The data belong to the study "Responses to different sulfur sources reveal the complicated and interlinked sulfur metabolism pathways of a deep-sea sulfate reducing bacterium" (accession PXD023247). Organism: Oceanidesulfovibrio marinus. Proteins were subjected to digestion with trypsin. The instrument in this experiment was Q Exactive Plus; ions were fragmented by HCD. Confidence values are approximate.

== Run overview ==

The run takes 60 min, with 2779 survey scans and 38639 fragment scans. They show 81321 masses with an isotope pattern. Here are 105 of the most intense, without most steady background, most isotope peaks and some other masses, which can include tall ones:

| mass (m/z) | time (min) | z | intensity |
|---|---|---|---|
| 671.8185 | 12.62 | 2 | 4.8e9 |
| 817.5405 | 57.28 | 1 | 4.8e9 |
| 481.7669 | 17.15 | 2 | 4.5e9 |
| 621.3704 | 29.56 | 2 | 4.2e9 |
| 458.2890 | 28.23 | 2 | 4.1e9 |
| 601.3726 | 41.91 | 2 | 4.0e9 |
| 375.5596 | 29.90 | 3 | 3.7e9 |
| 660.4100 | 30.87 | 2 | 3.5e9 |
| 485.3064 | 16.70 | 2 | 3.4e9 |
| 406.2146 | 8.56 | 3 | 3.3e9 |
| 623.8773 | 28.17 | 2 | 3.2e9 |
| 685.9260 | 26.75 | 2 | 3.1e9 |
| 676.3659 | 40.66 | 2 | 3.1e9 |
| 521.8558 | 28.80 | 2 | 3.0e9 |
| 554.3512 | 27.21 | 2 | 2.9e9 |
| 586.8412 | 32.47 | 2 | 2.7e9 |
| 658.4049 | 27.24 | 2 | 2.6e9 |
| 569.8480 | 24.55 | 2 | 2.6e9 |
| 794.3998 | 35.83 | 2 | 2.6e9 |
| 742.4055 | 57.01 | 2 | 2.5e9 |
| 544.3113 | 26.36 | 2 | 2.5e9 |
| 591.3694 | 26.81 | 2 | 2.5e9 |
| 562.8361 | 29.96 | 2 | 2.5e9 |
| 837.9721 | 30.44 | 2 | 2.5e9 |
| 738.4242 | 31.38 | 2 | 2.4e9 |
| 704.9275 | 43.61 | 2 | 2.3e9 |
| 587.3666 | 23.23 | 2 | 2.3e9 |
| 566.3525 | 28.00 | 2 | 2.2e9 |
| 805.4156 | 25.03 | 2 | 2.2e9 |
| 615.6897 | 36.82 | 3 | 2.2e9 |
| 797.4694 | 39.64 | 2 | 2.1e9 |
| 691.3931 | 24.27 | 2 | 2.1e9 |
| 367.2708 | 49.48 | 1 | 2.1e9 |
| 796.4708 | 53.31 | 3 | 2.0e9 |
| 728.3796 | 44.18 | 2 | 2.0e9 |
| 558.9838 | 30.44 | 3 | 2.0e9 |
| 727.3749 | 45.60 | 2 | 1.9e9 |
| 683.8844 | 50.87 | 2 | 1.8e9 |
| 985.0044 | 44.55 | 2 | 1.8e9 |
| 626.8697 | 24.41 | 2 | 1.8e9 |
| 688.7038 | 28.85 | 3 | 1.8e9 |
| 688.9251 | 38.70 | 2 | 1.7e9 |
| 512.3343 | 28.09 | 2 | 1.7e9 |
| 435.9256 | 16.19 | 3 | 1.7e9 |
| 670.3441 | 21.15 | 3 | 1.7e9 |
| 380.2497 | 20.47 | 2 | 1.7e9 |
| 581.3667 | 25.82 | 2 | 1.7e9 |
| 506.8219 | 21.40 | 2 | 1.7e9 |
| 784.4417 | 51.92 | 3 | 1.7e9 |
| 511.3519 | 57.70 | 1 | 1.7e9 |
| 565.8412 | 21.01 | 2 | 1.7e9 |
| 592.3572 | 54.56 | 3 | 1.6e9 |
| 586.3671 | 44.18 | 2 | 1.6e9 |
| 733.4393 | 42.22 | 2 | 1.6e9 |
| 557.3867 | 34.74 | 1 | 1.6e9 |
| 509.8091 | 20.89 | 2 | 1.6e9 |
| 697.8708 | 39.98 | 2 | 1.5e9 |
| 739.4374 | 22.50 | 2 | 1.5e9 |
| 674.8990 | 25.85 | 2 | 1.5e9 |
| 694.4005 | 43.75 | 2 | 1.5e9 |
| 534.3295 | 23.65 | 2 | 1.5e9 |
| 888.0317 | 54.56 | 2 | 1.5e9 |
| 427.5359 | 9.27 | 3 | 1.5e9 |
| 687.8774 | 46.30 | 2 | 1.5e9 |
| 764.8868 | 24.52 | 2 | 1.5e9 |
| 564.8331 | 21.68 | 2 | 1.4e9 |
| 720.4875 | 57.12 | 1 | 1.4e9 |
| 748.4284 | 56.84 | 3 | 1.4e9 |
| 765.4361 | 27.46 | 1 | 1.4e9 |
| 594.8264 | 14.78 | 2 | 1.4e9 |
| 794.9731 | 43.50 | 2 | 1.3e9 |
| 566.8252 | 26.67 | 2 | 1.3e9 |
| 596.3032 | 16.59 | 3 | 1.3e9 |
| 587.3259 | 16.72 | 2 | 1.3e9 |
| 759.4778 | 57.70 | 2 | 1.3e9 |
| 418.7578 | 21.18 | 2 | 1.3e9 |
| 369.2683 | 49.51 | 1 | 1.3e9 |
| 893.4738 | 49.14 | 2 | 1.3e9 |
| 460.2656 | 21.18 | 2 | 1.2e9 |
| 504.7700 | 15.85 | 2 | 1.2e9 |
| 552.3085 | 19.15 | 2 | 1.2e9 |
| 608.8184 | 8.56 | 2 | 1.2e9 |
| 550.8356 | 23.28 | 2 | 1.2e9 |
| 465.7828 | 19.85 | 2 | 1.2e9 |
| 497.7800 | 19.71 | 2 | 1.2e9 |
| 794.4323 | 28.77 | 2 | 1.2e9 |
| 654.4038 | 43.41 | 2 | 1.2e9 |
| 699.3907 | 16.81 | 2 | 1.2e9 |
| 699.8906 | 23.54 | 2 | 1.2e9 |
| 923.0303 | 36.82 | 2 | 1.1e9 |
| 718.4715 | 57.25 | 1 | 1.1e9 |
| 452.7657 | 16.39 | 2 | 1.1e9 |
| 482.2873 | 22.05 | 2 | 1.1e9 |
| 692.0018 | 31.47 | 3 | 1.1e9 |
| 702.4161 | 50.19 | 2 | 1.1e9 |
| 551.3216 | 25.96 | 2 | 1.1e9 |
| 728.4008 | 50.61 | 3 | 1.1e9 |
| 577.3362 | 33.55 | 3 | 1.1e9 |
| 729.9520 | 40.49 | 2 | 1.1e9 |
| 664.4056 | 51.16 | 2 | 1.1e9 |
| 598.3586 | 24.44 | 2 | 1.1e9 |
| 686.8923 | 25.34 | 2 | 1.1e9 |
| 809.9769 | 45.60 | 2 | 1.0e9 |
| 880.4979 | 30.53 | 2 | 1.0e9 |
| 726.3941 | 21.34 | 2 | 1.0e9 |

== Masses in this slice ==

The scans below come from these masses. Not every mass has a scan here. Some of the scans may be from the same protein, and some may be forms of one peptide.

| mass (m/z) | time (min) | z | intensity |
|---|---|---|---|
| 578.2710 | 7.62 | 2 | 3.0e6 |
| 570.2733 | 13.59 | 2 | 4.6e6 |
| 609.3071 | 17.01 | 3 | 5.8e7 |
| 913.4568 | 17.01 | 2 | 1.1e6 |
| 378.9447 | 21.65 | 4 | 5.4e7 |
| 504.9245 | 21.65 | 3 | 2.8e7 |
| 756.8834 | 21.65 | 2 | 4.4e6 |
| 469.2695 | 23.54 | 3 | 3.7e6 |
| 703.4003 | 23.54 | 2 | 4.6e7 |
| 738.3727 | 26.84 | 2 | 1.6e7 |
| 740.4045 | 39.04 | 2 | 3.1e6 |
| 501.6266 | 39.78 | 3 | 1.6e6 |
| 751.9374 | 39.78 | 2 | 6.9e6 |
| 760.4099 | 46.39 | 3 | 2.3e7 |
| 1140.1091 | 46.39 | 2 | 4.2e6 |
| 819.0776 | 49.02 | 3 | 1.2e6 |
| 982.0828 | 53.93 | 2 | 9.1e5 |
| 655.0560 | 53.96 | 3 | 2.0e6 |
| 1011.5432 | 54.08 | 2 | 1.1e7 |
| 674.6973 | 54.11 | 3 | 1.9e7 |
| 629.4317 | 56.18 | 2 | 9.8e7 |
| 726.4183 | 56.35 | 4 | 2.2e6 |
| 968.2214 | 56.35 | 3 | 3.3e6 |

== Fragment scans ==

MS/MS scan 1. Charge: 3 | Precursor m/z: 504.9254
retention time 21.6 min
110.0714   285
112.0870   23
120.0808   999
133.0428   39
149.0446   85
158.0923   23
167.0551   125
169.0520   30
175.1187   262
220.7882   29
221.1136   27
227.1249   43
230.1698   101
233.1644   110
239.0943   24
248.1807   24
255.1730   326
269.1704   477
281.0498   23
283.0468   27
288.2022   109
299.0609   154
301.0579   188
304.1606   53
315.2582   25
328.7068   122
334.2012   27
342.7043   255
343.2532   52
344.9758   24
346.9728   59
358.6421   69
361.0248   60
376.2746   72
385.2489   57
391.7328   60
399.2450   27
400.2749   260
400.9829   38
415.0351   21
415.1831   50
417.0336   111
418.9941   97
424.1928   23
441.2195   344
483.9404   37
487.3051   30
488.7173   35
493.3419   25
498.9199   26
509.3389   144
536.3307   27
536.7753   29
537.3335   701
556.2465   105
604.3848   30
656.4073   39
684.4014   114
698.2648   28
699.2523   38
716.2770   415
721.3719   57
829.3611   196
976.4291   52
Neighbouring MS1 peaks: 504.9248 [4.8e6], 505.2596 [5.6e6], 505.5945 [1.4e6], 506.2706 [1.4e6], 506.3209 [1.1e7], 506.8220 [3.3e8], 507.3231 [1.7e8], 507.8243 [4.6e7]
Fragment assignments:
120.0808 → F immonium
537.3335 → b3
269.1704 → b3 2+
716.2770 → y5
441.2195 → y3
110.0714 → H immonium
175.1187 → y1
400.2749 → b2
342.7043 → b4 2+
829.3611 → y6
509.3389 → a3
684.4014 → b4
556.2465 → y4
230.1698 → whole tag
358.6421 → y5 2+
304.1606 → y2
343.2532 → b1
976.4291 → y7
415.1831 → y6 2+
133.0428 → C(cam) immonium
656.4073 → a4
699.2523 → y5-NH3
488.7173 → y7 2+
536.7753 → b7 2+
698.2648 → y5-H2O
399.2450 → b5 2+
221.1136 → y3 2+
498.9199 → precursor-H2O 3+
315.2582 → a1
424.1928 → y3-NH3
158.0923 → y1-NH3
112.0870 → R-NH3 immonium
Putative peptide: (+229.16)-LGHFIC(+57.02)DHER - confident
Protein: Uncharacterized protein (DQK91_03085, A0A6P1ZJE1)

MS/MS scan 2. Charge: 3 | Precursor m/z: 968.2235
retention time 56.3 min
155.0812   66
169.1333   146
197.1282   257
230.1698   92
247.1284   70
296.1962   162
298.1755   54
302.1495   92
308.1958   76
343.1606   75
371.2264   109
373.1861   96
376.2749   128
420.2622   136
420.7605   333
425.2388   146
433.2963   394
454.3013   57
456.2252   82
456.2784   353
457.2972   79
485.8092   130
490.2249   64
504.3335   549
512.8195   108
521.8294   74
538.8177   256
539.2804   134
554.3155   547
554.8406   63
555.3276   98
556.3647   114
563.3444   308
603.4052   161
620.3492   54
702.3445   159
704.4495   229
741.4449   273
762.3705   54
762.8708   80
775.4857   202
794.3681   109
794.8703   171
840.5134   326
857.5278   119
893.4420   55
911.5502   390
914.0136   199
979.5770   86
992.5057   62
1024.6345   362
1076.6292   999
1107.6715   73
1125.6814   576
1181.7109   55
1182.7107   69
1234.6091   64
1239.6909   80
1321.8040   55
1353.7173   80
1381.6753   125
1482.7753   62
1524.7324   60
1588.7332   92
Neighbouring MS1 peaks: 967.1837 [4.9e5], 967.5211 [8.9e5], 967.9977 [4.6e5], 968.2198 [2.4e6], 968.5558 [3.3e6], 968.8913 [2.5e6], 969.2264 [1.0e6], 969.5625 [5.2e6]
Fragment assignments:
1076.6292 → y9
1125.6814 → b10
504.3335 → y3
433.2963 → y2
911.5502 → b8
1024.6345 → b9
840.5134 → b7
741.4449 → b6
197.1282 → int PV
538.8177 → y9 2+
704.4495 → y5
775.4857 → y6
296.1962 → int PVV
603.4052 → y4
702.3445 → int PVVENY
425.2388 → int PVVE
169.1333 → int PV-CO
539.2804 → int PVVEN
376.2749 → y1
556.3647 → b3
373.1861 → int PGFA
302.1495 → int PGF
230.1698 → whole tag
979.5770 → y8
1239.6909 → y10
457.2972 → b2
343.1606 → int VEN
1107.6715 → b10-H2O
155.0812 → int PG
1482.7753 → y12
1321.8040 → b12
298.1755 → int TPV
620.3492 → y10 2+
Putative peptide: (+229.16)-NIVGGAVALTPVVENYPGFATVAGK(+229.16) - confident
Protein: Thioredoxin reductase (DQK91_04785, A0A6P1ZNS9)

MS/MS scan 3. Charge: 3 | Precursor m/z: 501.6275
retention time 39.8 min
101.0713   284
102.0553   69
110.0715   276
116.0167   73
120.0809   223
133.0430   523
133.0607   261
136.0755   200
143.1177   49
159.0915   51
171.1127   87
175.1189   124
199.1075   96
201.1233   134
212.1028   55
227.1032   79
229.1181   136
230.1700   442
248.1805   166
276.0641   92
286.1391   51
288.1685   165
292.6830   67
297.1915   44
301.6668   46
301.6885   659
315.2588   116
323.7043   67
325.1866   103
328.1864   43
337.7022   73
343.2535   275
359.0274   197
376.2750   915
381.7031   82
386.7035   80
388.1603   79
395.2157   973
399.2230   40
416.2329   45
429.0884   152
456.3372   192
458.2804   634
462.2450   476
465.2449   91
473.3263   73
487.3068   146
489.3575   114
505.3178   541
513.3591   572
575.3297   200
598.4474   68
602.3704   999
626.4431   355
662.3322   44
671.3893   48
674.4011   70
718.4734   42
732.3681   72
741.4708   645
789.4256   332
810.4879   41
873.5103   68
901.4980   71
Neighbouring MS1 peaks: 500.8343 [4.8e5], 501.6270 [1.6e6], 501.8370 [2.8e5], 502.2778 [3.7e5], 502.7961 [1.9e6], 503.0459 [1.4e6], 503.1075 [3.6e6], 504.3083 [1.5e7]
Fragment assignments:
602.3704 → y3
376.2750 → y1
301.6885 → y3 2+
741.4708 → b5
513.3591 → b3
505.3178 → y2
133.0430 → C(cam) immonium
230.1700 → whole tag
626.4431 → b4
343.2535 → b1
456.3372 → b2
487.3068 → y2-H2O
229.1181 → int ID
201.1233 → int ID-CO
315.2588 → a1
199.1075 → int PE-CO
276.0641 → int DC(+57.02)
171.1127 → int LG
381.7031 → y4 2+
227.1032 → int PE
901.4980 → b6
102.0553 → E immonium
598.4474 → a4
873.5103 → a6
292.6830 → y3-H2O 2+
286.1391 → int GID
143.1177 → int LG-CO
399.2230 → int LGID
Putative peptide: (+229.16)-LLGIDC(+57.02)PEK(+229.16) - confident
Protein: Nuclease (E8L03_08135, A0ABX6NE68)

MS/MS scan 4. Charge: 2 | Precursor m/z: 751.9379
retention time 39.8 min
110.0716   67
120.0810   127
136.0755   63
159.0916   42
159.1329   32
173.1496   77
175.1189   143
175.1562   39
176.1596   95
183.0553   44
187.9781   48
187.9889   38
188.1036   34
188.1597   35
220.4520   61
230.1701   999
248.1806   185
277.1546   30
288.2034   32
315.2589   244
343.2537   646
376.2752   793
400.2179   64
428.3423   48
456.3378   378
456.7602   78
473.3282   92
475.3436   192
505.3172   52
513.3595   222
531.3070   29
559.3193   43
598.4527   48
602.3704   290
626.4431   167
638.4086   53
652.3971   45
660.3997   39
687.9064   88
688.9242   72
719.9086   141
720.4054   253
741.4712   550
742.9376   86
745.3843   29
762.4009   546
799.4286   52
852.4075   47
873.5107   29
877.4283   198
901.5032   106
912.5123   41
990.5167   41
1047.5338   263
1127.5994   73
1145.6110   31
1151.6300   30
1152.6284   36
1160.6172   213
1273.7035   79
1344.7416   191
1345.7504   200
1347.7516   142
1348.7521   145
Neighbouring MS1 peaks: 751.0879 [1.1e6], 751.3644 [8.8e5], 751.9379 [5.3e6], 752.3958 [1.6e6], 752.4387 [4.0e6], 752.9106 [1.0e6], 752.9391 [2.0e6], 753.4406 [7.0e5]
The same neutral mass as scan 3, at another charge and at about the same time. The peaks in common include scan 3's b2, b3, b4, b5, b6, y1, y2 and y3.
Fragment assignments:
230.1701 → whole tag
376.2752 → y1
343.2537 → b1
741.4712 → b5
762.4009 → y4
456.3378 → b2
602.3704 → y3
1047.5338 → y7
315.2589 → a1
513.3595 → b3
1160.6172 → y8
877.4283 → y5
626.4431 → b4
901.5032 → b6
742.9376 → precursor-H2O 2+
1127.5994 → b8
505.3172 → y2
598.4527 → a4
428.3423 → a2
990.5167 → y6
873.5107 → a6
Putative peptide: (+229.16)-LLGIDC(+57.02)PEK(+229.16) - confident
Protein: Nuclease (E8L03_08135, A0ABX6NE68)

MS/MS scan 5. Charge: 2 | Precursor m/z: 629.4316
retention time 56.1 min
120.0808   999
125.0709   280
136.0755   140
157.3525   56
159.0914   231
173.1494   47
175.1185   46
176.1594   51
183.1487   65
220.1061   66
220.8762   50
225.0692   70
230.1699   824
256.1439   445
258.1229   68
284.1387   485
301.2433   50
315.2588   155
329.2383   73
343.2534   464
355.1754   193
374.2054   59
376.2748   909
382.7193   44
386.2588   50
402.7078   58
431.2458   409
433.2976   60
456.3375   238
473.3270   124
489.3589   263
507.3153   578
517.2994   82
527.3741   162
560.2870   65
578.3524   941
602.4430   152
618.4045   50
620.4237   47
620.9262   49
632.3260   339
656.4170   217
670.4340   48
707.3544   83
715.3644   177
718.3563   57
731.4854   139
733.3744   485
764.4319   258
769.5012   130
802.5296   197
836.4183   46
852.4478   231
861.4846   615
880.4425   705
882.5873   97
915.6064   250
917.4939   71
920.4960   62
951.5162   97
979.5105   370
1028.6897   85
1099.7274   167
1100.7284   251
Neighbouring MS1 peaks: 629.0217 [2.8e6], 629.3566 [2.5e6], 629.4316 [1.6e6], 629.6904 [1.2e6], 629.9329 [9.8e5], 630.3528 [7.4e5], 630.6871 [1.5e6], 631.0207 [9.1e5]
Fragment assignments:
376.2748 → y1
230.1699 → whole tag
343.2534 → b1
489.3589 → y2
915.6064 → y6
456.3375 → b2
656.4170 → b4
802.5296 → y5
527.3741 → b3
315.2588 → a1
602.4430 → y3
731.4854 → y4
769.5012 → b5
882.5873 → b6
620.9262 → precursor-H2O 2+ isotope
620.4237 → precursor-H2O 2+
Putative peptide: (+229.16)-LLAELLK(+229.16) - confident
Protein: Phosphate regulon transcriptional regulatory protein PhoB (DQK91_12495, A0A6P1ZEA4)

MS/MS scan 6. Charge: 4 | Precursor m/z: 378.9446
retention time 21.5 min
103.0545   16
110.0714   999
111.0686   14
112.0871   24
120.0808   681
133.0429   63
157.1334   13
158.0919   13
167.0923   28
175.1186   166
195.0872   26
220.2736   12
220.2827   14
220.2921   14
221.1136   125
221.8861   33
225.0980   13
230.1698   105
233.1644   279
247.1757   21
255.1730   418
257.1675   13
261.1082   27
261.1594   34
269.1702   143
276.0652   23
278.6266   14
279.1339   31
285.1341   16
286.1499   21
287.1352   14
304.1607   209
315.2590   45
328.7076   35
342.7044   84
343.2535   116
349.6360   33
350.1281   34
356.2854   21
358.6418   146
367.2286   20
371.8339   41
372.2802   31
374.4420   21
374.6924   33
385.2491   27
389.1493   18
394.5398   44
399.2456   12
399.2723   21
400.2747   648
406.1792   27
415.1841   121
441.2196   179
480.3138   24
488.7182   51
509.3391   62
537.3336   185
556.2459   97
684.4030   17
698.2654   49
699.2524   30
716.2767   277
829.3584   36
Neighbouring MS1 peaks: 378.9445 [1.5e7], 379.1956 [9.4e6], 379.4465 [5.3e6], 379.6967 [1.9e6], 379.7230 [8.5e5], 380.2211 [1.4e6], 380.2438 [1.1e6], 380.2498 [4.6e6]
Same neutral mass as scan 1, at another charge and at about the same time. The peaks in common include scan 1's y3, y3 2+, y4, y5, y5 2+, y6, y6 2+ and y7 2+.
Fragment assignments:
110.0714 → H immonium
120.0808 → F immonium
400.2747 → b2
233.1644 → int FI-CO
716.2767 → y5
304.1607 → y2
537.3336 → b3
441.2196 → y3
175.1186 → y1
358.6418 → y5 2+
269.1702 → b3 2+
221.1136 → y3 2+
415.1841 → y6 2+
343.2535 → b1
230.1698 → whole tag
556.2459 → y4
342.7044 → b4 2+
133.0429 → C(cam) immonium
509.3391 → a3
488.7182 → y7 2+
698.2654 → y5-H2O
315.2590 → a1
371.8339 → y8 3+
829.3584 → y6
350.1281 → y5-NH3 2+
261.1594 → int FI
349.6360 → y5-H2O 2+
374.6924 → precursor-H2O 4+ isotope
372.2802 → a2
699.2524 → y5-NH3
167.0923 → int GH-CO
406.1792 → y6-H2O 2+
195.0872 → int GH
112.0871 → R-NH3 immonium
276.0652 → int C(+57.02)D
286.1499 → y2-H2O
374.4420 → precursor-H2O 4+
389.1493 → int IC(+57.02)D
684.4030 → b4
285.1341 → int HF
287.1352 → y2-NH3
278.6266 → y4 2+
158.0919 → y1-NH3
399.2456 → b5 2+
Putative peptide: (+229.16)-LGHFIC(+57.02)DHER - confident
Protein: Uncharacterized protein (DQK91_03085, A0A6P1ZJE1)

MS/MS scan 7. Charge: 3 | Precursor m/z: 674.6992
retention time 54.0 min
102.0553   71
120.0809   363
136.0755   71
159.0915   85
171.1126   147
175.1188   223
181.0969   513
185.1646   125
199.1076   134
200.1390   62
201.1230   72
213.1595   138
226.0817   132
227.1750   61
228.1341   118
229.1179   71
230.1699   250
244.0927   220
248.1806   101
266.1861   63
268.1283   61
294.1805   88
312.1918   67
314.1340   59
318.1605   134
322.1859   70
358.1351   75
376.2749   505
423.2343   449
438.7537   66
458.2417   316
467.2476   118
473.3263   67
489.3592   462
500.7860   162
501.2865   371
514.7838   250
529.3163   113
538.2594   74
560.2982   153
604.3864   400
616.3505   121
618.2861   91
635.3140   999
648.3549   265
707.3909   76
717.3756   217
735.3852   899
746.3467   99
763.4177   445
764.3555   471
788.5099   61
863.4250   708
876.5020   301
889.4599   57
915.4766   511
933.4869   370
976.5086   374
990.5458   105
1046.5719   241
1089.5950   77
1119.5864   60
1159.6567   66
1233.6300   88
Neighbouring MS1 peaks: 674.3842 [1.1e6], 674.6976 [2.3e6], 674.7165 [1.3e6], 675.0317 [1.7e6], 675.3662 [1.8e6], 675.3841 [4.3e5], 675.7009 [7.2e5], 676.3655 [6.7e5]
Fragment assignments:
635.3140 → y5
735.3852 → b5
863.4250 → y7
181.0969 → int PT-H2O
915.4766 → b7-H2O
764.3555 → y6
423.2343 → y3
976.5086 → y8
501.2865 → b3
933.4869 → b7
120.0809 → F immonium
648.3549 → b4
230.1699 → whole tag
1046.5719 → b8
175.1188 → y1
717.3756 → b5-H2O
171.1126 → int PT-CO
213.1595 → int LV
199.1076 → int PT
318.1605 → y5 2+
185.1646 → int LV-CO
746.3467 → y6-H2O
618.2861 → y5-NH3
294.1805 → int PTL-H2O
1089.5950 → y9
707.3909 → a5
538.2594 → y4
201.1230 → int VE-CO
229.1179 → int VE
102.0553 → E immonium
322.1859 → y2
312.1918 → int PTL
1159.6567 → b9
227.1750 → int LL
314.1340 → int PDT
Putative peptide: (+229.16)-GVDFSPTLLVEPDTFR - confident
Protein: Thioredoxin reductase (DQK91_04785, A0A6P1ZNS9)

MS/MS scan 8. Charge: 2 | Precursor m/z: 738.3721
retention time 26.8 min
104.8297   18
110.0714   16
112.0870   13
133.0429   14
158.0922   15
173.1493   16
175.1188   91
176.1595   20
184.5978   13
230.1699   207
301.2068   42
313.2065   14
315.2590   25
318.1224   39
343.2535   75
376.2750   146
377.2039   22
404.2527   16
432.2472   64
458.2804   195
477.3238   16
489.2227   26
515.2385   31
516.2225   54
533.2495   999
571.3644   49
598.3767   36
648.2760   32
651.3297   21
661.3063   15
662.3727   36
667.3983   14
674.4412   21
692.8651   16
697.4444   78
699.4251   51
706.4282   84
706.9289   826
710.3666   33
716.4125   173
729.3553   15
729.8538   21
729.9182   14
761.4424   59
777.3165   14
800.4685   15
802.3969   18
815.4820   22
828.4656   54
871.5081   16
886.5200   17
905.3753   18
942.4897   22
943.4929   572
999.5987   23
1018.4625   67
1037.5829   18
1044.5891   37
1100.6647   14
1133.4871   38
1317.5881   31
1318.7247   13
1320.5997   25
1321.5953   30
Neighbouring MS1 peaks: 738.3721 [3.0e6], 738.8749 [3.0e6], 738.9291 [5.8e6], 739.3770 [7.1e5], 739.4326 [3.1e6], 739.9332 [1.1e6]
Fragment assignments:
533.2495 → y4
943.4929 → b6
230.1699 → whole tag
458.2804 → b2
175.1188 → y1
343.2535 → b1
1018.4625 → y8
828.4656 → b5
516.2225 → y4-NH3
699.4251 → b4
571.3644 → b3
318.1224 → y2-NH3
1133.4871 → y9
648.2760 → y5
515.2385 → y4-H2O
315.2590 → a1
729.8538 → precursor-NH3 2+
905.3753 → y7
158.0922 → y1-NH3
800.4685 → a5
133.0429 → C(cam) immonium
777.3165 → y6
112.0870 → R-NH3 immonium
Putative peptide: (+229.16)-LDLQEDPTC(+57.02)R - confident
Protein: Metallopeptidase domain-containing protein (E8L03_08675, A0ABX6NEG5)
Further peaks fit a co-eluting peptide: (+229.16)-M(+15.99)TLAVPQDK(+229.16), 2+, precursor 738.93. Ions: y1 376.2750, b4 662.3727, y4 716.4125, b5 761.4424, y5 815.4820, y6 886.5200, y7 999.5987

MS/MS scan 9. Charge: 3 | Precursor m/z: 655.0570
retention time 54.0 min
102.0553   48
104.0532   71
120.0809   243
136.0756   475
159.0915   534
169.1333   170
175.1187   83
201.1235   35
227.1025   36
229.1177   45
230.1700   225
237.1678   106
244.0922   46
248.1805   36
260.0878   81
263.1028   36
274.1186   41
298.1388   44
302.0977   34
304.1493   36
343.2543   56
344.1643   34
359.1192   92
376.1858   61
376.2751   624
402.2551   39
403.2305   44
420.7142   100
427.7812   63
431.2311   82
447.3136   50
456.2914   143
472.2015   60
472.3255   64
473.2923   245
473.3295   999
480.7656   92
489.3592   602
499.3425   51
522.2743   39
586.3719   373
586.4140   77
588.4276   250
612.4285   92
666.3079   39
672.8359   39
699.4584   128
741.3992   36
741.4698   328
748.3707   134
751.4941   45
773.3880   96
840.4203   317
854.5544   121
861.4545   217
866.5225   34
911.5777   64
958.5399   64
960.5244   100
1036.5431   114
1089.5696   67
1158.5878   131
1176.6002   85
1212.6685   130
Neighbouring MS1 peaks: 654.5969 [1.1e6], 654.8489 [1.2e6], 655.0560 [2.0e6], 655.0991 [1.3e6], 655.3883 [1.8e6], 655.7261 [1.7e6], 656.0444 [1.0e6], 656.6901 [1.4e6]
Fragment assignments:
376.2751 → y1
489.3592 → y2
136.0756 → Y immonium
741.4698 → b5
588.4276 → y3
230.1700 → whole tag
1212.6685 → b10
854.5544 → b6
612.4285 → b4
359.1192 → int GADD
911.5777 → b7
343.2543 → b1
499.3425 → b3
102.0553 → E immonium
244.0922 → int GAD
751.4941 → y4
866.5225 → y5
302.0977 → int ADD
Putative peptide: (+229.16)-IVGLELGADDYVIK(+229.16) - confident
Protein: Phosphate regulon transcriptional regulatory protein PhoB (DQK91_12495, A0A6P1ZEA4)

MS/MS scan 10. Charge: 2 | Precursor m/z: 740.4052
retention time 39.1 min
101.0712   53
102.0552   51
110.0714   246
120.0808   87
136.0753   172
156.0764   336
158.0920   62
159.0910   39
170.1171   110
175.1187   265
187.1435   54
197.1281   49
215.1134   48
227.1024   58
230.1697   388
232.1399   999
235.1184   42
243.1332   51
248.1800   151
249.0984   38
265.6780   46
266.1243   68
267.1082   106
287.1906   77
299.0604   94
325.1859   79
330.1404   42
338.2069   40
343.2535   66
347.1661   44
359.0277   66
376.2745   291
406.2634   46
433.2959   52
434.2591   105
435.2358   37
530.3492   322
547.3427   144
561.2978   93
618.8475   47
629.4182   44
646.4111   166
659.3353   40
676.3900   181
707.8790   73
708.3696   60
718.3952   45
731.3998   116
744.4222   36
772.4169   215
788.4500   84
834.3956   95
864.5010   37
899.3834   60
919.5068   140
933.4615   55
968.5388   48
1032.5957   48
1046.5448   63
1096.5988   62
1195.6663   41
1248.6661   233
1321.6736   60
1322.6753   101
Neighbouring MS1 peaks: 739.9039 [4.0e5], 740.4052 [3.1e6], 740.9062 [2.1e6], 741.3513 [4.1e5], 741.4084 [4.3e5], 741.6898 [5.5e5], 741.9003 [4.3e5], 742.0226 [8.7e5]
Fragment assignments:
232.1399 → y2
230.1697 → whole tag
175.1187 → y1
1248.6661 → b10
646.4111 → b4
547.3427 → b3
919.5068 → b7
731.3998 → precursor-H2O 2+
434.2591 → b2
834.3956 → y8
561.2978 → y5
120.0808 → F immonium
287.1906 → b1
1046.5448 → y10
158.0920 → y1-NH3
933.4615 → y9
102.0552 → E immonium
243.1332 → int EL
215.1134 → y2-NH3
1032.5957 → b8
406.2634 → a2
347.1661 → y3
330.1404 → y3-NH3
Putative peptide: (+229.16)-GFLVSGELTN(+0.98)GR - confident
Protein: Phytase-like domain-containing protein (E8L03_18070, A0ABX6NKG5)

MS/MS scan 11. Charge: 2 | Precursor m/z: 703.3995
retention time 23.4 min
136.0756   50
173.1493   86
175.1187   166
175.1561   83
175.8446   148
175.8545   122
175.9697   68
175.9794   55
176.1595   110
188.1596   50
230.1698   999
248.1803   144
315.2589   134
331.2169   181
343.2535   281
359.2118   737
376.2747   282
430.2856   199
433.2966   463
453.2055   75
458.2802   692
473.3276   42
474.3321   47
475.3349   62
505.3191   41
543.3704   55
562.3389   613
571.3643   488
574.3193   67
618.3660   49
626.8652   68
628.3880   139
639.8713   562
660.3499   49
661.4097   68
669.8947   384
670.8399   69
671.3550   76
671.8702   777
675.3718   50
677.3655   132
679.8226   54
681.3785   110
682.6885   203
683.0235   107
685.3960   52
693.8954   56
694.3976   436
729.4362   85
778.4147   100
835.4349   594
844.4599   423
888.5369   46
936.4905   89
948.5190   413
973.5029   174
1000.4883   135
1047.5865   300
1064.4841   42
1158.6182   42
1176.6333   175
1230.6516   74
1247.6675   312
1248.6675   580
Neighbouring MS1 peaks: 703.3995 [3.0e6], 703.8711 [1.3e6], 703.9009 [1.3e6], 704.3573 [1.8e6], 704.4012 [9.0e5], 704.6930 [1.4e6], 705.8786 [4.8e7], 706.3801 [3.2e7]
Fragment assignments:
230.1698 → whole tag
359.2118 → b1
458.2802 → b2
562.3389 → y3
835.4349 → y6
571.3643 → b3
433.2966 → y2
694.3976 → precursor-H2O 2+
844.4599 → b6
948.5190 → y7
1047.5865 → y8
376.2747 → y1
430.2856 → a2
331.2169 → a1
973.5029 → b7
628.3880 → b4
677.3655 → y4
778.4147 → y5
729.4362 → b5
543.3704 → a3
Putative peptide: (+229.16)-EVLGTDEGK(+229.16) - confident
Protein: Thioredoxin reductase (DQK91_04785, A0A6P1ZNS9)

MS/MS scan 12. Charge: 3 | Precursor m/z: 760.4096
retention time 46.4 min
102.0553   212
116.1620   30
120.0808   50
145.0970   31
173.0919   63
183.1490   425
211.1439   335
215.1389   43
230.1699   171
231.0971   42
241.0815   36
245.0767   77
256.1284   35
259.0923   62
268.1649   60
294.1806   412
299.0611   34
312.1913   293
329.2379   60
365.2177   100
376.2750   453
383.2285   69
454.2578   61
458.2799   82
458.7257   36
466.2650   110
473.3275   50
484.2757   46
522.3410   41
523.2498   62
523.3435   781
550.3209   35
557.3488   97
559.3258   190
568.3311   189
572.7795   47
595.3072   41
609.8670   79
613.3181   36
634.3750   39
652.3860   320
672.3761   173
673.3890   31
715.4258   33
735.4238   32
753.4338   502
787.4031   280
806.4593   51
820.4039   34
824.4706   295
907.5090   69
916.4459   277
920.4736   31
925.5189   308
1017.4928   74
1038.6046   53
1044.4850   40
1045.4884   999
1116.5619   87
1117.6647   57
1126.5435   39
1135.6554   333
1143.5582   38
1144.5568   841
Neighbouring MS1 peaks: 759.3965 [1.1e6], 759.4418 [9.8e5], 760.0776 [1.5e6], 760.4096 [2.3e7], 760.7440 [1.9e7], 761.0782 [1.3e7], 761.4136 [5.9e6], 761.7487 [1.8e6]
Fragment assignments:
1045.4884 → b7
1144.5568 → b8
523.3435 → y2
753.4338 → y4
376.2750 → y1
183.1490 → int PL-CO
294.1806 → int PLT-H2O
211.1439 → int PL
1135.6554 → y8
652.3860 → y3
925.5189 → y6
824.4706 → y5
312.1913 → int PLT
787.4031 → b5
916.4459 → b6
102.0553 → E immonium
559.3258 → y8-H2O 2+
568.3311 → y8 2+
672.3761 → b4
230.1699 → whole tag
557.3488 → b3
1116.5619 → a8
458.2799 → b2
245.0767 → int DE
1017.4928 → a7
383.2285 → int PLTA
907.5090 → y6-H2O
173.0919 → int TA
259.0923 → int EE
454.2578 → y6-H2O 2+
329.2379 → b1
1038.6046 → y7
806.4593 → y5-H2O
120.0808 → F immonium
484.2757 → int PLTAT
215.1389 → int LT
231.0971 → int TE
634.3750 → y3-H2O
1126.5435 → b8-H2O
241.0815 → int EE-H2O
613.3181 → int PLTATE
735.4238 → y4-H2O
145.0970 → int TA-CO
Putative peptide: (+229.16)-VEVDDEEVPLTATEFK(+229.16) - confident
Protein: Phosphate regulon transcriptional regulatory protein PhoB (DQK91_12495, A0A6P1ZEA4)

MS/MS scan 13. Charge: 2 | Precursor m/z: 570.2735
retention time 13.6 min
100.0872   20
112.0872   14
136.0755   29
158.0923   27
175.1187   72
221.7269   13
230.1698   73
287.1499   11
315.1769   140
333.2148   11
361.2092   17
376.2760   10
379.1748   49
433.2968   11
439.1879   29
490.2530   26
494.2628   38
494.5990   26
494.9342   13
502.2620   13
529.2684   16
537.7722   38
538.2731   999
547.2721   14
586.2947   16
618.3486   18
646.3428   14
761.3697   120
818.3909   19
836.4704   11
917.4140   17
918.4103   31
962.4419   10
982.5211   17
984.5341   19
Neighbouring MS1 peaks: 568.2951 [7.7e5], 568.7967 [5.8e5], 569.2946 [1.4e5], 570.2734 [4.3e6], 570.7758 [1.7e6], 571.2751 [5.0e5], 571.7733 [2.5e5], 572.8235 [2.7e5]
Fragment assignments:
538.2731 → precursor-CH4SO 2+
315.1769 → y3-CH4SO
761.3697 → b5
230.1698 → whole tag
175.1187 → y1
379.1748 → y3
158.0923 → y1-NH3
490.2530 → b2
818.3909 → b6
618.3486 → a4
361.2092 → b1
529.2684 → b3-H2O
586.2947 → y6-CH4SO
547.2721 → b3
112.0872 → R-NH3 immonium
646.3428 → b4
333.2148 → a1
Putative peptide: (+229.16)-MEGVDGM(+15.99)R - confident
Protein: Response regulator (DQK91_17815, A0A6P1ZD90)

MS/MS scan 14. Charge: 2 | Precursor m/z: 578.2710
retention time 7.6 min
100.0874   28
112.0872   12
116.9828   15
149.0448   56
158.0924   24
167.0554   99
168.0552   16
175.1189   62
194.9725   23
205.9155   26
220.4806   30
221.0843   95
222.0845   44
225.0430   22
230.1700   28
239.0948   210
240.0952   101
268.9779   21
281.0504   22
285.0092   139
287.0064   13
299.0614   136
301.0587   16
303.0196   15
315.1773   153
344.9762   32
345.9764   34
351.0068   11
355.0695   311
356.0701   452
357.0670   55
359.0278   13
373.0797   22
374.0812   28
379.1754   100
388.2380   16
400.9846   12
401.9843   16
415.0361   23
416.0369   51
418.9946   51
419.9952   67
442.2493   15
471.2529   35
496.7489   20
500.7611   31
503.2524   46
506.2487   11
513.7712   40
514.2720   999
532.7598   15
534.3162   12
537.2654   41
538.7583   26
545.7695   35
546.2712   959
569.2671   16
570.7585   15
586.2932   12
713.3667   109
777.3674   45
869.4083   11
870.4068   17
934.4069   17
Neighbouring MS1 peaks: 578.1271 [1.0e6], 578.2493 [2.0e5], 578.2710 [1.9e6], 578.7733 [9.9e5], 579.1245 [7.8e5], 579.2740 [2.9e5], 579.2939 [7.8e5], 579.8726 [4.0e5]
Compared with scan 13, the neutral mass is about 15.99 Da heavier. Recurring here: that scan's y1 and y3. Shifted by that mass: that scan's b2 to 506.2487, b5 to 777.3674.
Fragment assignments:
546.2712 → precursor-CH4SO 2+
239.0948 → y4-NH3 2+
315.1773 → y3-CH4SO
713.3667 → b5-CH4SO
379.1754 → y3
175.1189 → y1
777.3674 → b5
230.1700 → whole tag
158.0924 → y1-NH3
569.2671 → precursor-H2O 2+
442.2493 → b2-CH4SO
586.2932 → y6-CH4SO
112.0872 → R-NH3 immonium
506.2487 → b2
Putative peptide: (+229.16)-M(+15.99)EGVDGM(+15.99)R - probable
Protein: Response regulator (DQK91_17815, A0A6P1ZD90)

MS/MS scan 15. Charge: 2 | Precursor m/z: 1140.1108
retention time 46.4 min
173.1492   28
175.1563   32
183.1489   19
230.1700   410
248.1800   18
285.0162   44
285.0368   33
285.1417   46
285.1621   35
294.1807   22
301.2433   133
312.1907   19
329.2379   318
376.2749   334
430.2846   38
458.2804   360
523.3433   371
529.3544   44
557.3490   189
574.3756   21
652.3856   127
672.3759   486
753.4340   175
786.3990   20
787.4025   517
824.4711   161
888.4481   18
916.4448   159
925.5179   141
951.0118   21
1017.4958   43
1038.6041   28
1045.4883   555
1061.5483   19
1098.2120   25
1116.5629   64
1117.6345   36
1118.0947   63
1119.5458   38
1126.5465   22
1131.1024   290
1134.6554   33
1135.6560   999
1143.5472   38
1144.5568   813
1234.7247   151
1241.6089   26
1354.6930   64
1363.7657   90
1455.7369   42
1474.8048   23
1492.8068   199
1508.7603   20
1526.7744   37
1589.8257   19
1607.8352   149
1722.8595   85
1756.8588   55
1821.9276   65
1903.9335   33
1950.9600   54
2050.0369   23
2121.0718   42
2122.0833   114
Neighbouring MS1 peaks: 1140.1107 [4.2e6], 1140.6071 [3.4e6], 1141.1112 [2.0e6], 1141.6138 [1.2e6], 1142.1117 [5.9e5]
The same neutral mass as scan 12, in a different charge state and at about the same time. Recurring here: scan 12's y1, y2, y3, y4, y5, y6, y7 and y8.
Fragment assignments:
1135.6560 → y8
1144.5568 → b8
1045.4883 → b7
787.4025 → b5
672.3759 → b4
230.1700 → whole tag
523.3433 → y2
458.2804 → b2
376.2749 → y1
329.2379 → b1
1131.1024 → precursor-H2O 2+
1492.8068 → y11
557.3490 → b3
753.4340 → y4
824.4711 → y5
916.4448 → b6
1234.7247 → y9
1607.8352 → y12
925.5179 → y6
301.2433 → a1
652.3856 → y3
1363.7657 → y10
1722.8595 → y13
1821.9276 → y14
1354.6930 → b10
1116.5629 → a8
1756.8588 → b14
1950.9600 → y15
529.3544 → a3
1017.4958 → a7
1455.7369 → b11
430.2846 → a2
1526.7744 → b12
1117.6345 → y8-H2O
1903.9335 → b15
1038.6041 → y7
1241.6089 → b9
1474.8048 → y11-H2O
294.1807 → int PLT-H2O
1126.5465 → b8-H2O
1508.7603 → b12-H2O
1589.8257 → y12-H2O
312.1907 → int PLT
888.4481 → a6
Putative peptide: (+229.16)-VEVDDEEVPLTATEFK(+229.16) - confident
Protein: Phosphate regulon transcriptional regulatory protein PhoB (DQK91_12495, A0A6P1ZEA4)

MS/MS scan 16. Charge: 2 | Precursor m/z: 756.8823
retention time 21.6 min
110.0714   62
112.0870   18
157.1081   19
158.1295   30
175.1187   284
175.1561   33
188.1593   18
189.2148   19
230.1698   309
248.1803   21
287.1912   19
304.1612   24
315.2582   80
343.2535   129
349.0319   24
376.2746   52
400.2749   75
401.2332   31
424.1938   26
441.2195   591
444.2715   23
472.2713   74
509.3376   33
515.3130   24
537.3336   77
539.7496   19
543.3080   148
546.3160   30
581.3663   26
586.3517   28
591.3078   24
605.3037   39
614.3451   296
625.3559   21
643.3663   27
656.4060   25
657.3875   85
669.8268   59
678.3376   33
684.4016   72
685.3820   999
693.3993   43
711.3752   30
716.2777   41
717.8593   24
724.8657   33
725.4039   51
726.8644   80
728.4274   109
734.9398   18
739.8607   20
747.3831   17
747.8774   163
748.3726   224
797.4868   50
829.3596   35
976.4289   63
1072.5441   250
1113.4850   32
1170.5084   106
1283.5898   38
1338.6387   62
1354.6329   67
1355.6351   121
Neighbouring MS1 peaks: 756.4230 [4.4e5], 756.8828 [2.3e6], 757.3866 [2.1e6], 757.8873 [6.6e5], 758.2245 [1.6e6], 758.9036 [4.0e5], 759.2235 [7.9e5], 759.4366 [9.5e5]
The same neutral mass as scan 6, in a different charge state and at about the same time. Shared peaks include that scan's b2, b3, b4, y1, y2, y3, y5 and y6.
Fragment assignments:
441.2195 → y3
230.1698 → whole tag
175.1187 → y1
1072.5441 → b7
748.3726 → precursor-NH3 2+
747.8774 → precursor-H2O 2+
343.2535 → b1
1170.5084 → y9
315.2582 → a1
537.3336 → b3
400.2749 → b2
684.4016 → b4
976.4289 → y7
110.0714 → H immonium
1338.6387 → b9
669.8268 → b9 2+
797.4868 → b5
716.2777 → y5
605.3037 → b8 2+
829.3596 → y6
509.3376 → a3
1113.4850 → y8
424.1938 → y3-NH3
656.4060 → a4
304.1612 → y2
157.1081 → y1-H2O
112.0870 → R-NH3 immonium
Putative peptide: (+229.16)-LGHFIC(+57.02)DHER - confident
Protein: Uncharacterized protein (DQK91_03085, A0A6P1ZJE1)

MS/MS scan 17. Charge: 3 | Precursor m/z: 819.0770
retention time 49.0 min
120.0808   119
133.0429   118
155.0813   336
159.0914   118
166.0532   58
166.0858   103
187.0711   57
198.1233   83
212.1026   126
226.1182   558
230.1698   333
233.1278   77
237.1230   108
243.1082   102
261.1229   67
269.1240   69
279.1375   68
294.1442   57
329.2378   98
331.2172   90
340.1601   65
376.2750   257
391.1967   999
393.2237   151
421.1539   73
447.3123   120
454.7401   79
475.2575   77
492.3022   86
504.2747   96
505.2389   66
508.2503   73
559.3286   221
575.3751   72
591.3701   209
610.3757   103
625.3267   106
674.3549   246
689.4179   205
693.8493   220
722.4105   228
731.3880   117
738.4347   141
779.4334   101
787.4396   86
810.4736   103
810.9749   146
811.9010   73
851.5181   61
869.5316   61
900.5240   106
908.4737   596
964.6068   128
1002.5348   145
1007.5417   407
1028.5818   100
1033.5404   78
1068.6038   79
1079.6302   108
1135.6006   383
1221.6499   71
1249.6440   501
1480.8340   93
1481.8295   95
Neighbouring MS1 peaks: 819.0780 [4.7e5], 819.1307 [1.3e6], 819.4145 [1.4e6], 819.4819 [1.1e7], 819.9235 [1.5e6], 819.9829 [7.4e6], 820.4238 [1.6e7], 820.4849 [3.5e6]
Fragment assignments:
230.1698 → whole tag
689.4179 → b4
393.2237 → y3
1002.5348 → y9
120.0808 → F immonium
133.0429 → C(cam) immonium
329.2378 → b1
1033.5404 → b7
508.2503 → y4
575.3751 → b3
Putative peptide: (+229.16)-VFVNPSC(+57.02)PYC(+57.02)PGQVLN(+0.98)AFR - likely
Protein: Thioredoxin reductase (DQK91_04785, A0A6P1ZNS9), if the peptide is right

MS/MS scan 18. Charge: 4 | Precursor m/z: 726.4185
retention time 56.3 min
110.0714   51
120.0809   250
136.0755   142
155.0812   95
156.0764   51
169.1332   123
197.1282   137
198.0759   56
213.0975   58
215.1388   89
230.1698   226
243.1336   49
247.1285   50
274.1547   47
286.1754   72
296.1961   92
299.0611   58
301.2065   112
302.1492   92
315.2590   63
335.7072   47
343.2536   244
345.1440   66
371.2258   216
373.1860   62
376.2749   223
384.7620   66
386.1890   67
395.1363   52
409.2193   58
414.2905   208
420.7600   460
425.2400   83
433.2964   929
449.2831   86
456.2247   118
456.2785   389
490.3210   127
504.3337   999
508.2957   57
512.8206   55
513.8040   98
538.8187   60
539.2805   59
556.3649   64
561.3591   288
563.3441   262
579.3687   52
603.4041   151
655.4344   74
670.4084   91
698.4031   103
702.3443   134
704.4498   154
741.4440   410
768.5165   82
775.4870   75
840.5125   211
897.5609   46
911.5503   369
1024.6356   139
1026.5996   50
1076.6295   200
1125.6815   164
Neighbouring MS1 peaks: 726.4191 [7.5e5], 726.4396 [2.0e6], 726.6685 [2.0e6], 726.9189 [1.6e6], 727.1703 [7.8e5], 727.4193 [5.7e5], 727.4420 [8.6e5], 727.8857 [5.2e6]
The same neutral mass as scan 2, in a different charge state and at about the same time. Recurring here: scan 2's y1, y2, y3, y4, y5, y6, y9 and y9 2+.
Fragment assignments:
504.3337 → y3
433.2964 → y2
741.4440 → b6
911.5503 → b8
120.0809 → F immonium
230.1698 → whole tag
376.2749 → y1
840.5125 → b7
1076.6295 → y9
1125.6815 → b10
704.4498 → y5
603.4041 → y4
136.0755 → Y immonium
1024.6356 → b9
197.1282 → int PV
702.3443 → int PVVENY
169.1332 → int PV-CO
155.0812 → int PG
296.1961 → int PVV
302.1492 → int PGF
670.4084 → b5
215.1388 → int LT
425.2400 → int PVVE
775.4870 → y6
286.1754 → int ALT
556.3649 → b3
373.1860 → int PGFA
538.8187 → y9 2+
539.2805 → int PVVEN
Putative peptide: (+229.16)-NIVGGAVALTPVVENYPGFATVAGK(+229.16) - confident
Protein: Thioredoxin reductase (DQK91_04785, A0A6P1ZNS9)

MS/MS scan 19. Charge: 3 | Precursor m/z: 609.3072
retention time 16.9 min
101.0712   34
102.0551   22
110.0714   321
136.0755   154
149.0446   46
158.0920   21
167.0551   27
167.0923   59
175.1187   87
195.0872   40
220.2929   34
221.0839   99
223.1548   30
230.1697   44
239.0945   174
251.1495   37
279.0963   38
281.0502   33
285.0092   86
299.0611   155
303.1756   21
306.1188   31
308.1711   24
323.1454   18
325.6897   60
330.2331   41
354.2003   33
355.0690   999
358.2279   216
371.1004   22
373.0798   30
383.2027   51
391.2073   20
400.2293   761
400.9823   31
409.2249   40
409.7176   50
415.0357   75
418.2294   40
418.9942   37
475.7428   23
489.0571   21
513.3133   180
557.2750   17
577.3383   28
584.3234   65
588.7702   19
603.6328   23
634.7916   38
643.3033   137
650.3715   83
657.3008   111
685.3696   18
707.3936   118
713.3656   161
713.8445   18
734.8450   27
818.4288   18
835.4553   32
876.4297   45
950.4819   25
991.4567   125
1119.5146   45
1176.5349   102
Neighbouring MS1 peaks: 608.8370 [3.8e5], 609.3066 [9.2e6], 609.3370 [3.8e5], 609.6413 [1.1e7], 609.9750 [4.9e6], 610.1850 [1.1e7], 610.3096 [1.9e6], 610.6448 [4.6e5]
Fragment assignments:
400.2293 → y4
110.0714 → H immonium
358.2279 → b1
513.3133 → y5
713.3656 → b4
136.0755 → Y immonium
991.4567 → b6
707.3936 → y7
657.3008 → b9 2+
1176.5349 → b8
175.1187 → y1
650.3715 → y6
584.3234 → b3
325.6897 → y6 2+
167.0923 → int GH-CO
383.2027 → y4-NH3
409.7176 → y8-NH3 2+
876.4297 → b5
1119.5146 → b7
230.1697 → whole tag
330.2331 → a1
195.0872 → int GH
418.2294 → y8 2+
279.0963 → int YD
251.1495 → int HI
101.0712 → Q immonium
354.2003 → y7 2+
835.4553 → y8
223.1548 → int HI-CO
734.8450 → y13 2+
950.4819 → y9
308.1711 → int GHI
603.6328 → precursor-NH3 3+
475.7428 → y9 2+
102.0551 → E immonium
158.0920 → y1-NH3
303.1756 → y3
818.4288 → y8-NH3
323.1454 → int QGH
713.8445 → b10 2+
685.3696 → a4
557.2750 → y10 2+
Putative peptide: (+229.16)-QPEEYDQGHIPGAR - confident
Protein: Sulfurtransferase (DQK91_03930, A0A6P1ZP91)

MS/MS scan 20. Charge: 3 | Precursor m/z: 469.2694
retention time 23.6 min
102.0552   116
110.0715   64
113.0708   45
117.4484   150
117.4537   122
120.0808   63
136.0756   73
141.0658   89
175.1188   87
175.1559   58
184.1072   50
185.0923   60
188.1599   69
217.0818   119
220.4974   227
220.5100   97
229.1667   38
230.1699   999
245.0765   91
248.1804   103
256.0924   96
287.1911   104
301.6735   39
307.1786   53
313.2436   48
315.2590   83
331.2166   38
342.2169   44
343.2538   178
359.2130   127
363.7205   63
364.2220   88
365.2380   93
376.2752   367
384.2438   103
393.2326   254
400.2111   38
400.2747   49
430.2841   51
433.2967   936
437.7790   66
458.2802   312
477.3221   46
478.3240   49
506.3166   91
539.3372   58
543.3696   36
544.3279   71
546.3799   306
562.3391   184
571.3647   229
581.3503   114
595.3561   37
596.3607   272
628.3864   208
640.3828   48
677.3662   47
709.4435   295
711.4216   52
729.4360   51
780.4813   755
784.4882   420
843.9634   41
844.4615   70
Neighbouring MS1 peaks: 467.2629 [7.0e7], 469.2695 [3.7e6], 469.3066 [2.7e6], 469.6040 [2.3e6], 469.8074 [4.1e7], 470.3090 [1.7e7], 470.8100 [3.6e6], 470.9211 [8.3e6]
Same neutral mass as scan 11, in a different charge state and at about the same time. Shared peaks include that scan's b3, b4, b5, b6, y1, y2, y3 and y4.
Fragment assignments:
230.1699 → whole tag
433.2967 → y2
376.2752 → y1
458.2802 → b2
571.3647 → b3
628.3864 → b4
562.3391 → y3
359.2130 → b1
102.0552 → E immonium
544.3279 → y3-H2O
844.4615 → b6
711.4216 → b5-H2O
430.2841 → a2
729.4360 → b5
677.3662 → y4
331.2166 → a1
543.3696 → a3
Putative peptide: (+229.16)-EVLGTDEGK(+229.16) - confident
Protein: Thioredoxin reductase (DQK91_04785, A0A6P1ZNS9)

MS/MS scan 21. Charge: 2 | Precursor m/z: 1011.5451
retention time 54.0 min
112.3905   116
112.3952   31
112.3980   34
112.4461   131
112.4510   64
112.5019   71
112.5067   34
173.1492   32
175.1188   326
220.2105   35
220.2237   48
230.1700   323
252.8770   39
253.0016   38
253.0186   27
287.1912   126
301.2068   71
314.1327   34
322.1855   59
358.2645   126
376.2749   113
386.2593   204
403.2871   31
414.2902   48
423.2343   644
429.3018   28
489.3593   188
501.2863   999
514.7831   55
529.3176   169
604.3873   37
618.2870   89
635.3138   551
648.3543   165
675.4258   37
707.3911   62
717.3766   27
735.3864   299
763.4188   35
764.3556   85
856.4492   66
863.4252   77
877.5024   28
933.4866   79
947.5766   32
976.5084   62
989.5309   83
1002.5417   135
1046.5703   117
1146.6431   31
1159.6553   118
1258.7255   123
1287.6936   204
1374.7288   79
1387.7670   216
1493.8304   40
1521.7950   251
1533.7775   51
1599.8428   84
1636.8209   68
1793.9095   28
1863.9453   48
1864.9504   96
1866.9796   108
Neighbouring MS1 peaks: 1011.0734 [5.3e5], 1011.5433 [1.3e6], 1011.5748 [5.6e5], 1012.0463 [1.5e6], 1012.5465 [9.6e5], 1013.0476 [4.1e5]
The same neutral mass as scan 7, at another charge and at about the same time. Recurring here: that scan's b9, y1, y2, y3, y5, y6, y7 and y8.
Fragment assignments:
501.2863 → b3
423.2343 → y3
635.3138 → y5
175.1188 → y1
230.1700 → whole tag
735.3864 → b5
1521.7950 → y13
1387.7670 → b11
386.2593 → b2
1287.6936 → y11
648.3543 → b4
1002.5417 → precursor-H2O 2+
358.2645 → a2
287.1912 → b1
1258.7255 → b10
1159.6553 → b9
1046.5703 → b8
618.2870 → y5-NH3
764.3556 → y6
1599.8428 → b13
933.4866 → b7
1374.7288 → y12
863.4252 → y7
1636.8209 → y14
976.5084 → y8
707.3911 → a5
322.1855 → y2
314.1327 → int PDT
717.3766 → b5-H2O
Putative peptide: (+229.16)-GVDFSPTLLVEPDTFR - confident
Protein: Thioredoxin reductase (DQK91_04785, A0A6P1ZNS9)

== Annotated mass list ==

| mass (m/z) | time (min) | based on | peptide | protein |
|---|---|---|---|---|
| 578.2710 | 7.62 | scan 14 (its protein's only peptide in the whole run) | (+229.16)-M(+15.99)EGVDGM(+15.99)R | Response regulator (A0A6P1ZD90) (rests on one peptide) |
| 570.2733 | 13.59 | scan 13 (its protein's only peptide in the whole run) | (+229.16)-MEGVDGM(+15.99)R | Response regulator (A0A6P1ZD90) (rests on one peptide) |
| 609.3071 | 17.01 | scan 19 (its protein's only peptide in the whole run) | (+229.16)-QPEEYDQGHIPGAR | Sulfurtransferase (A0A6P1ZP91) (rests on one peptide) |
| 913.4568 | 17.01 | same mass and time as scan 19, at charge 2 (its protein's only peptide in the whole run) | (+229.16)-QPEEYDQGHIPGAR | Sulfurtransferase (A0A6P1ZP91) (rests on one peptide) |
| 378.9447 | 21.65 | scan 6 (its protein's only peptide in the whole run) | (+229.16)-LGHFIC(+57.02)DHER | Uncharacterized protein (A0A6P1ZJE1) (rests on one peptide) |
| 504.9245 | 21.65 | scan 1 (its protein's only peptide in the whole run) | (+229.16)-LGHFIC(+57.02)DHER | Uncharacterized protein (A0A6P1ZJE1) (rests on one peptide) |
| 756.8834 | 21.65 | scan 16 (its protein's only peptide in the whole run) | (+229.16)-LGHFIC(+57.02)DHER | Uncharacterized protein (A0A6P1ZJE1) (rests on one peptide) |
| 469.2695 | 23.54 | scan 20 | (+229.16)-EVLGTDEGK(+229.16) | Thioredoxin reductase (A0A6P1ZNS9) |
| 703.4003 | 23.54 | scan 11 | (+229.16)-EVLGTDEGK(+229.16) | Thioredoxin reductase (A0A6P1ZNS9) |
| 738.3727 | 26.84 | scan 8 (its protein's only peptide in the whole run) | (+229.16)-LDLQEDPTC(+57.02)R | Metallopeptidase domain-containing protein (A0ABX6NEG5) (rests on one peptide) |
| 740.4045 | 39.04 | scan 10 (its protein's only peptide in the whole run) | (+229.16)-GFLVSGELTN(+0.98)GR | Phytase-like domain-containing protein (A0ABX6NKG5) (rests on one peptide) |
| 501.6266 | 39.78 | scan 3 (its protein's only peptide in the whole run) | (+229.16)-LLGIDC(+57.02)PEK(+229.16) | Nuclease (A0ABX6NE68) (rests on one peptide) |
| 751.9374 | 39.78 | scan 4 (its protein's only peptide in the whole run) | (+229.16)-LLGIDC(+57.02)PEK(+229.16) | Nuclease (A0ABX6NE68) (rests on one peptide) |
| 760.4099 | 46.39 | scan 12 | (+229.16)-VEVDDEEVPLTATEFK(+229.16) | Phosphate regulon transcriptional regulatory protein PhoB (A0A6P1ZEA4) |
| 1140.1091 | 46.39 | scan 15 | (+229.16)-VEVDDEEVPLTATEFK(+229.16) | Phosphate regulon transcriptional regulatory protein PhoB (A0A6P1ZEA4) |
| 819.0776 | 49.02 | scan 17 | (+229.16)-VFVNPSC(+57.02)PYC(+57.02)PGQVLN(+0.98)AFR (uncertain) | Thioredoxin reductase (A0A6P1ZNS9), if the peptide is right |
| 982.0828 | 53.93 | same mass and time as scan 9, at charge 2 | (+229.16)-IVGLELGADDYVIK(+229.16) | Phosphate regulon transcriptional regulatory protein PhoB (A0A6P1ZEA4) |
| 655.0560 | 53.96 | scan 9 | (+229.16)-IVGLELGADDYVIK(+229.16) | Phosphate regulon transcriptional regulatory protein PhoB (A0A6P1ZEA4) |
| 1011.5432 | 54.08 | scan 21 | (+229.16)-GVDFSPTLLVEPDTFR | Thioredoxin reductase (A0A6P1ZNS9) |
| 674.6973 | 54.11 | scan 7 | (+229.16)-GVDFSPTLLVEPDTFR | Thioredoxin reductase (A0A6P1ZNS9) |
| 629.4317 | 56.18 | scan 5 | (+229.16)-LLAELLK(+229.16) | Phosphate regulon transcriptional regulatory protein PhoB (A0A6P1ZEA4) |
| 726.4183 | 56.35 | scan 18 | (+229.16)-NIVGGAVALTPVVENYPGFATVAGK(+229.16) | Thioredoxin reductase (A0A6P1ZNS9) |
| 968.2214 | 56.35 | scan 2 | (+229.16)-NIVGGAVALTPVVENYPGFATVAGK(+229.16) | Thioredoxin reductase (A0A6P1ZNS9) |

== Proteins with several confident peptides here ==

- Scans 2, 7, 11, 18, 20 and 21: 3 peptides of Thioredoxin reductase (DQK91_04785, A0A6P1ZNS9). These scans cover residues 102-117, 322-346 and 488-496 of its 598 residues. Scan 17 may belong here too.
- Scans 5, 9, 12 and 15: 3 peptides of Phosphate regulon transcriptional regulatory protein PhoB (DQK91_12495, A0A6P1ZEA4). These scans cover residues 93-106 and 148-170 of its 227 residues.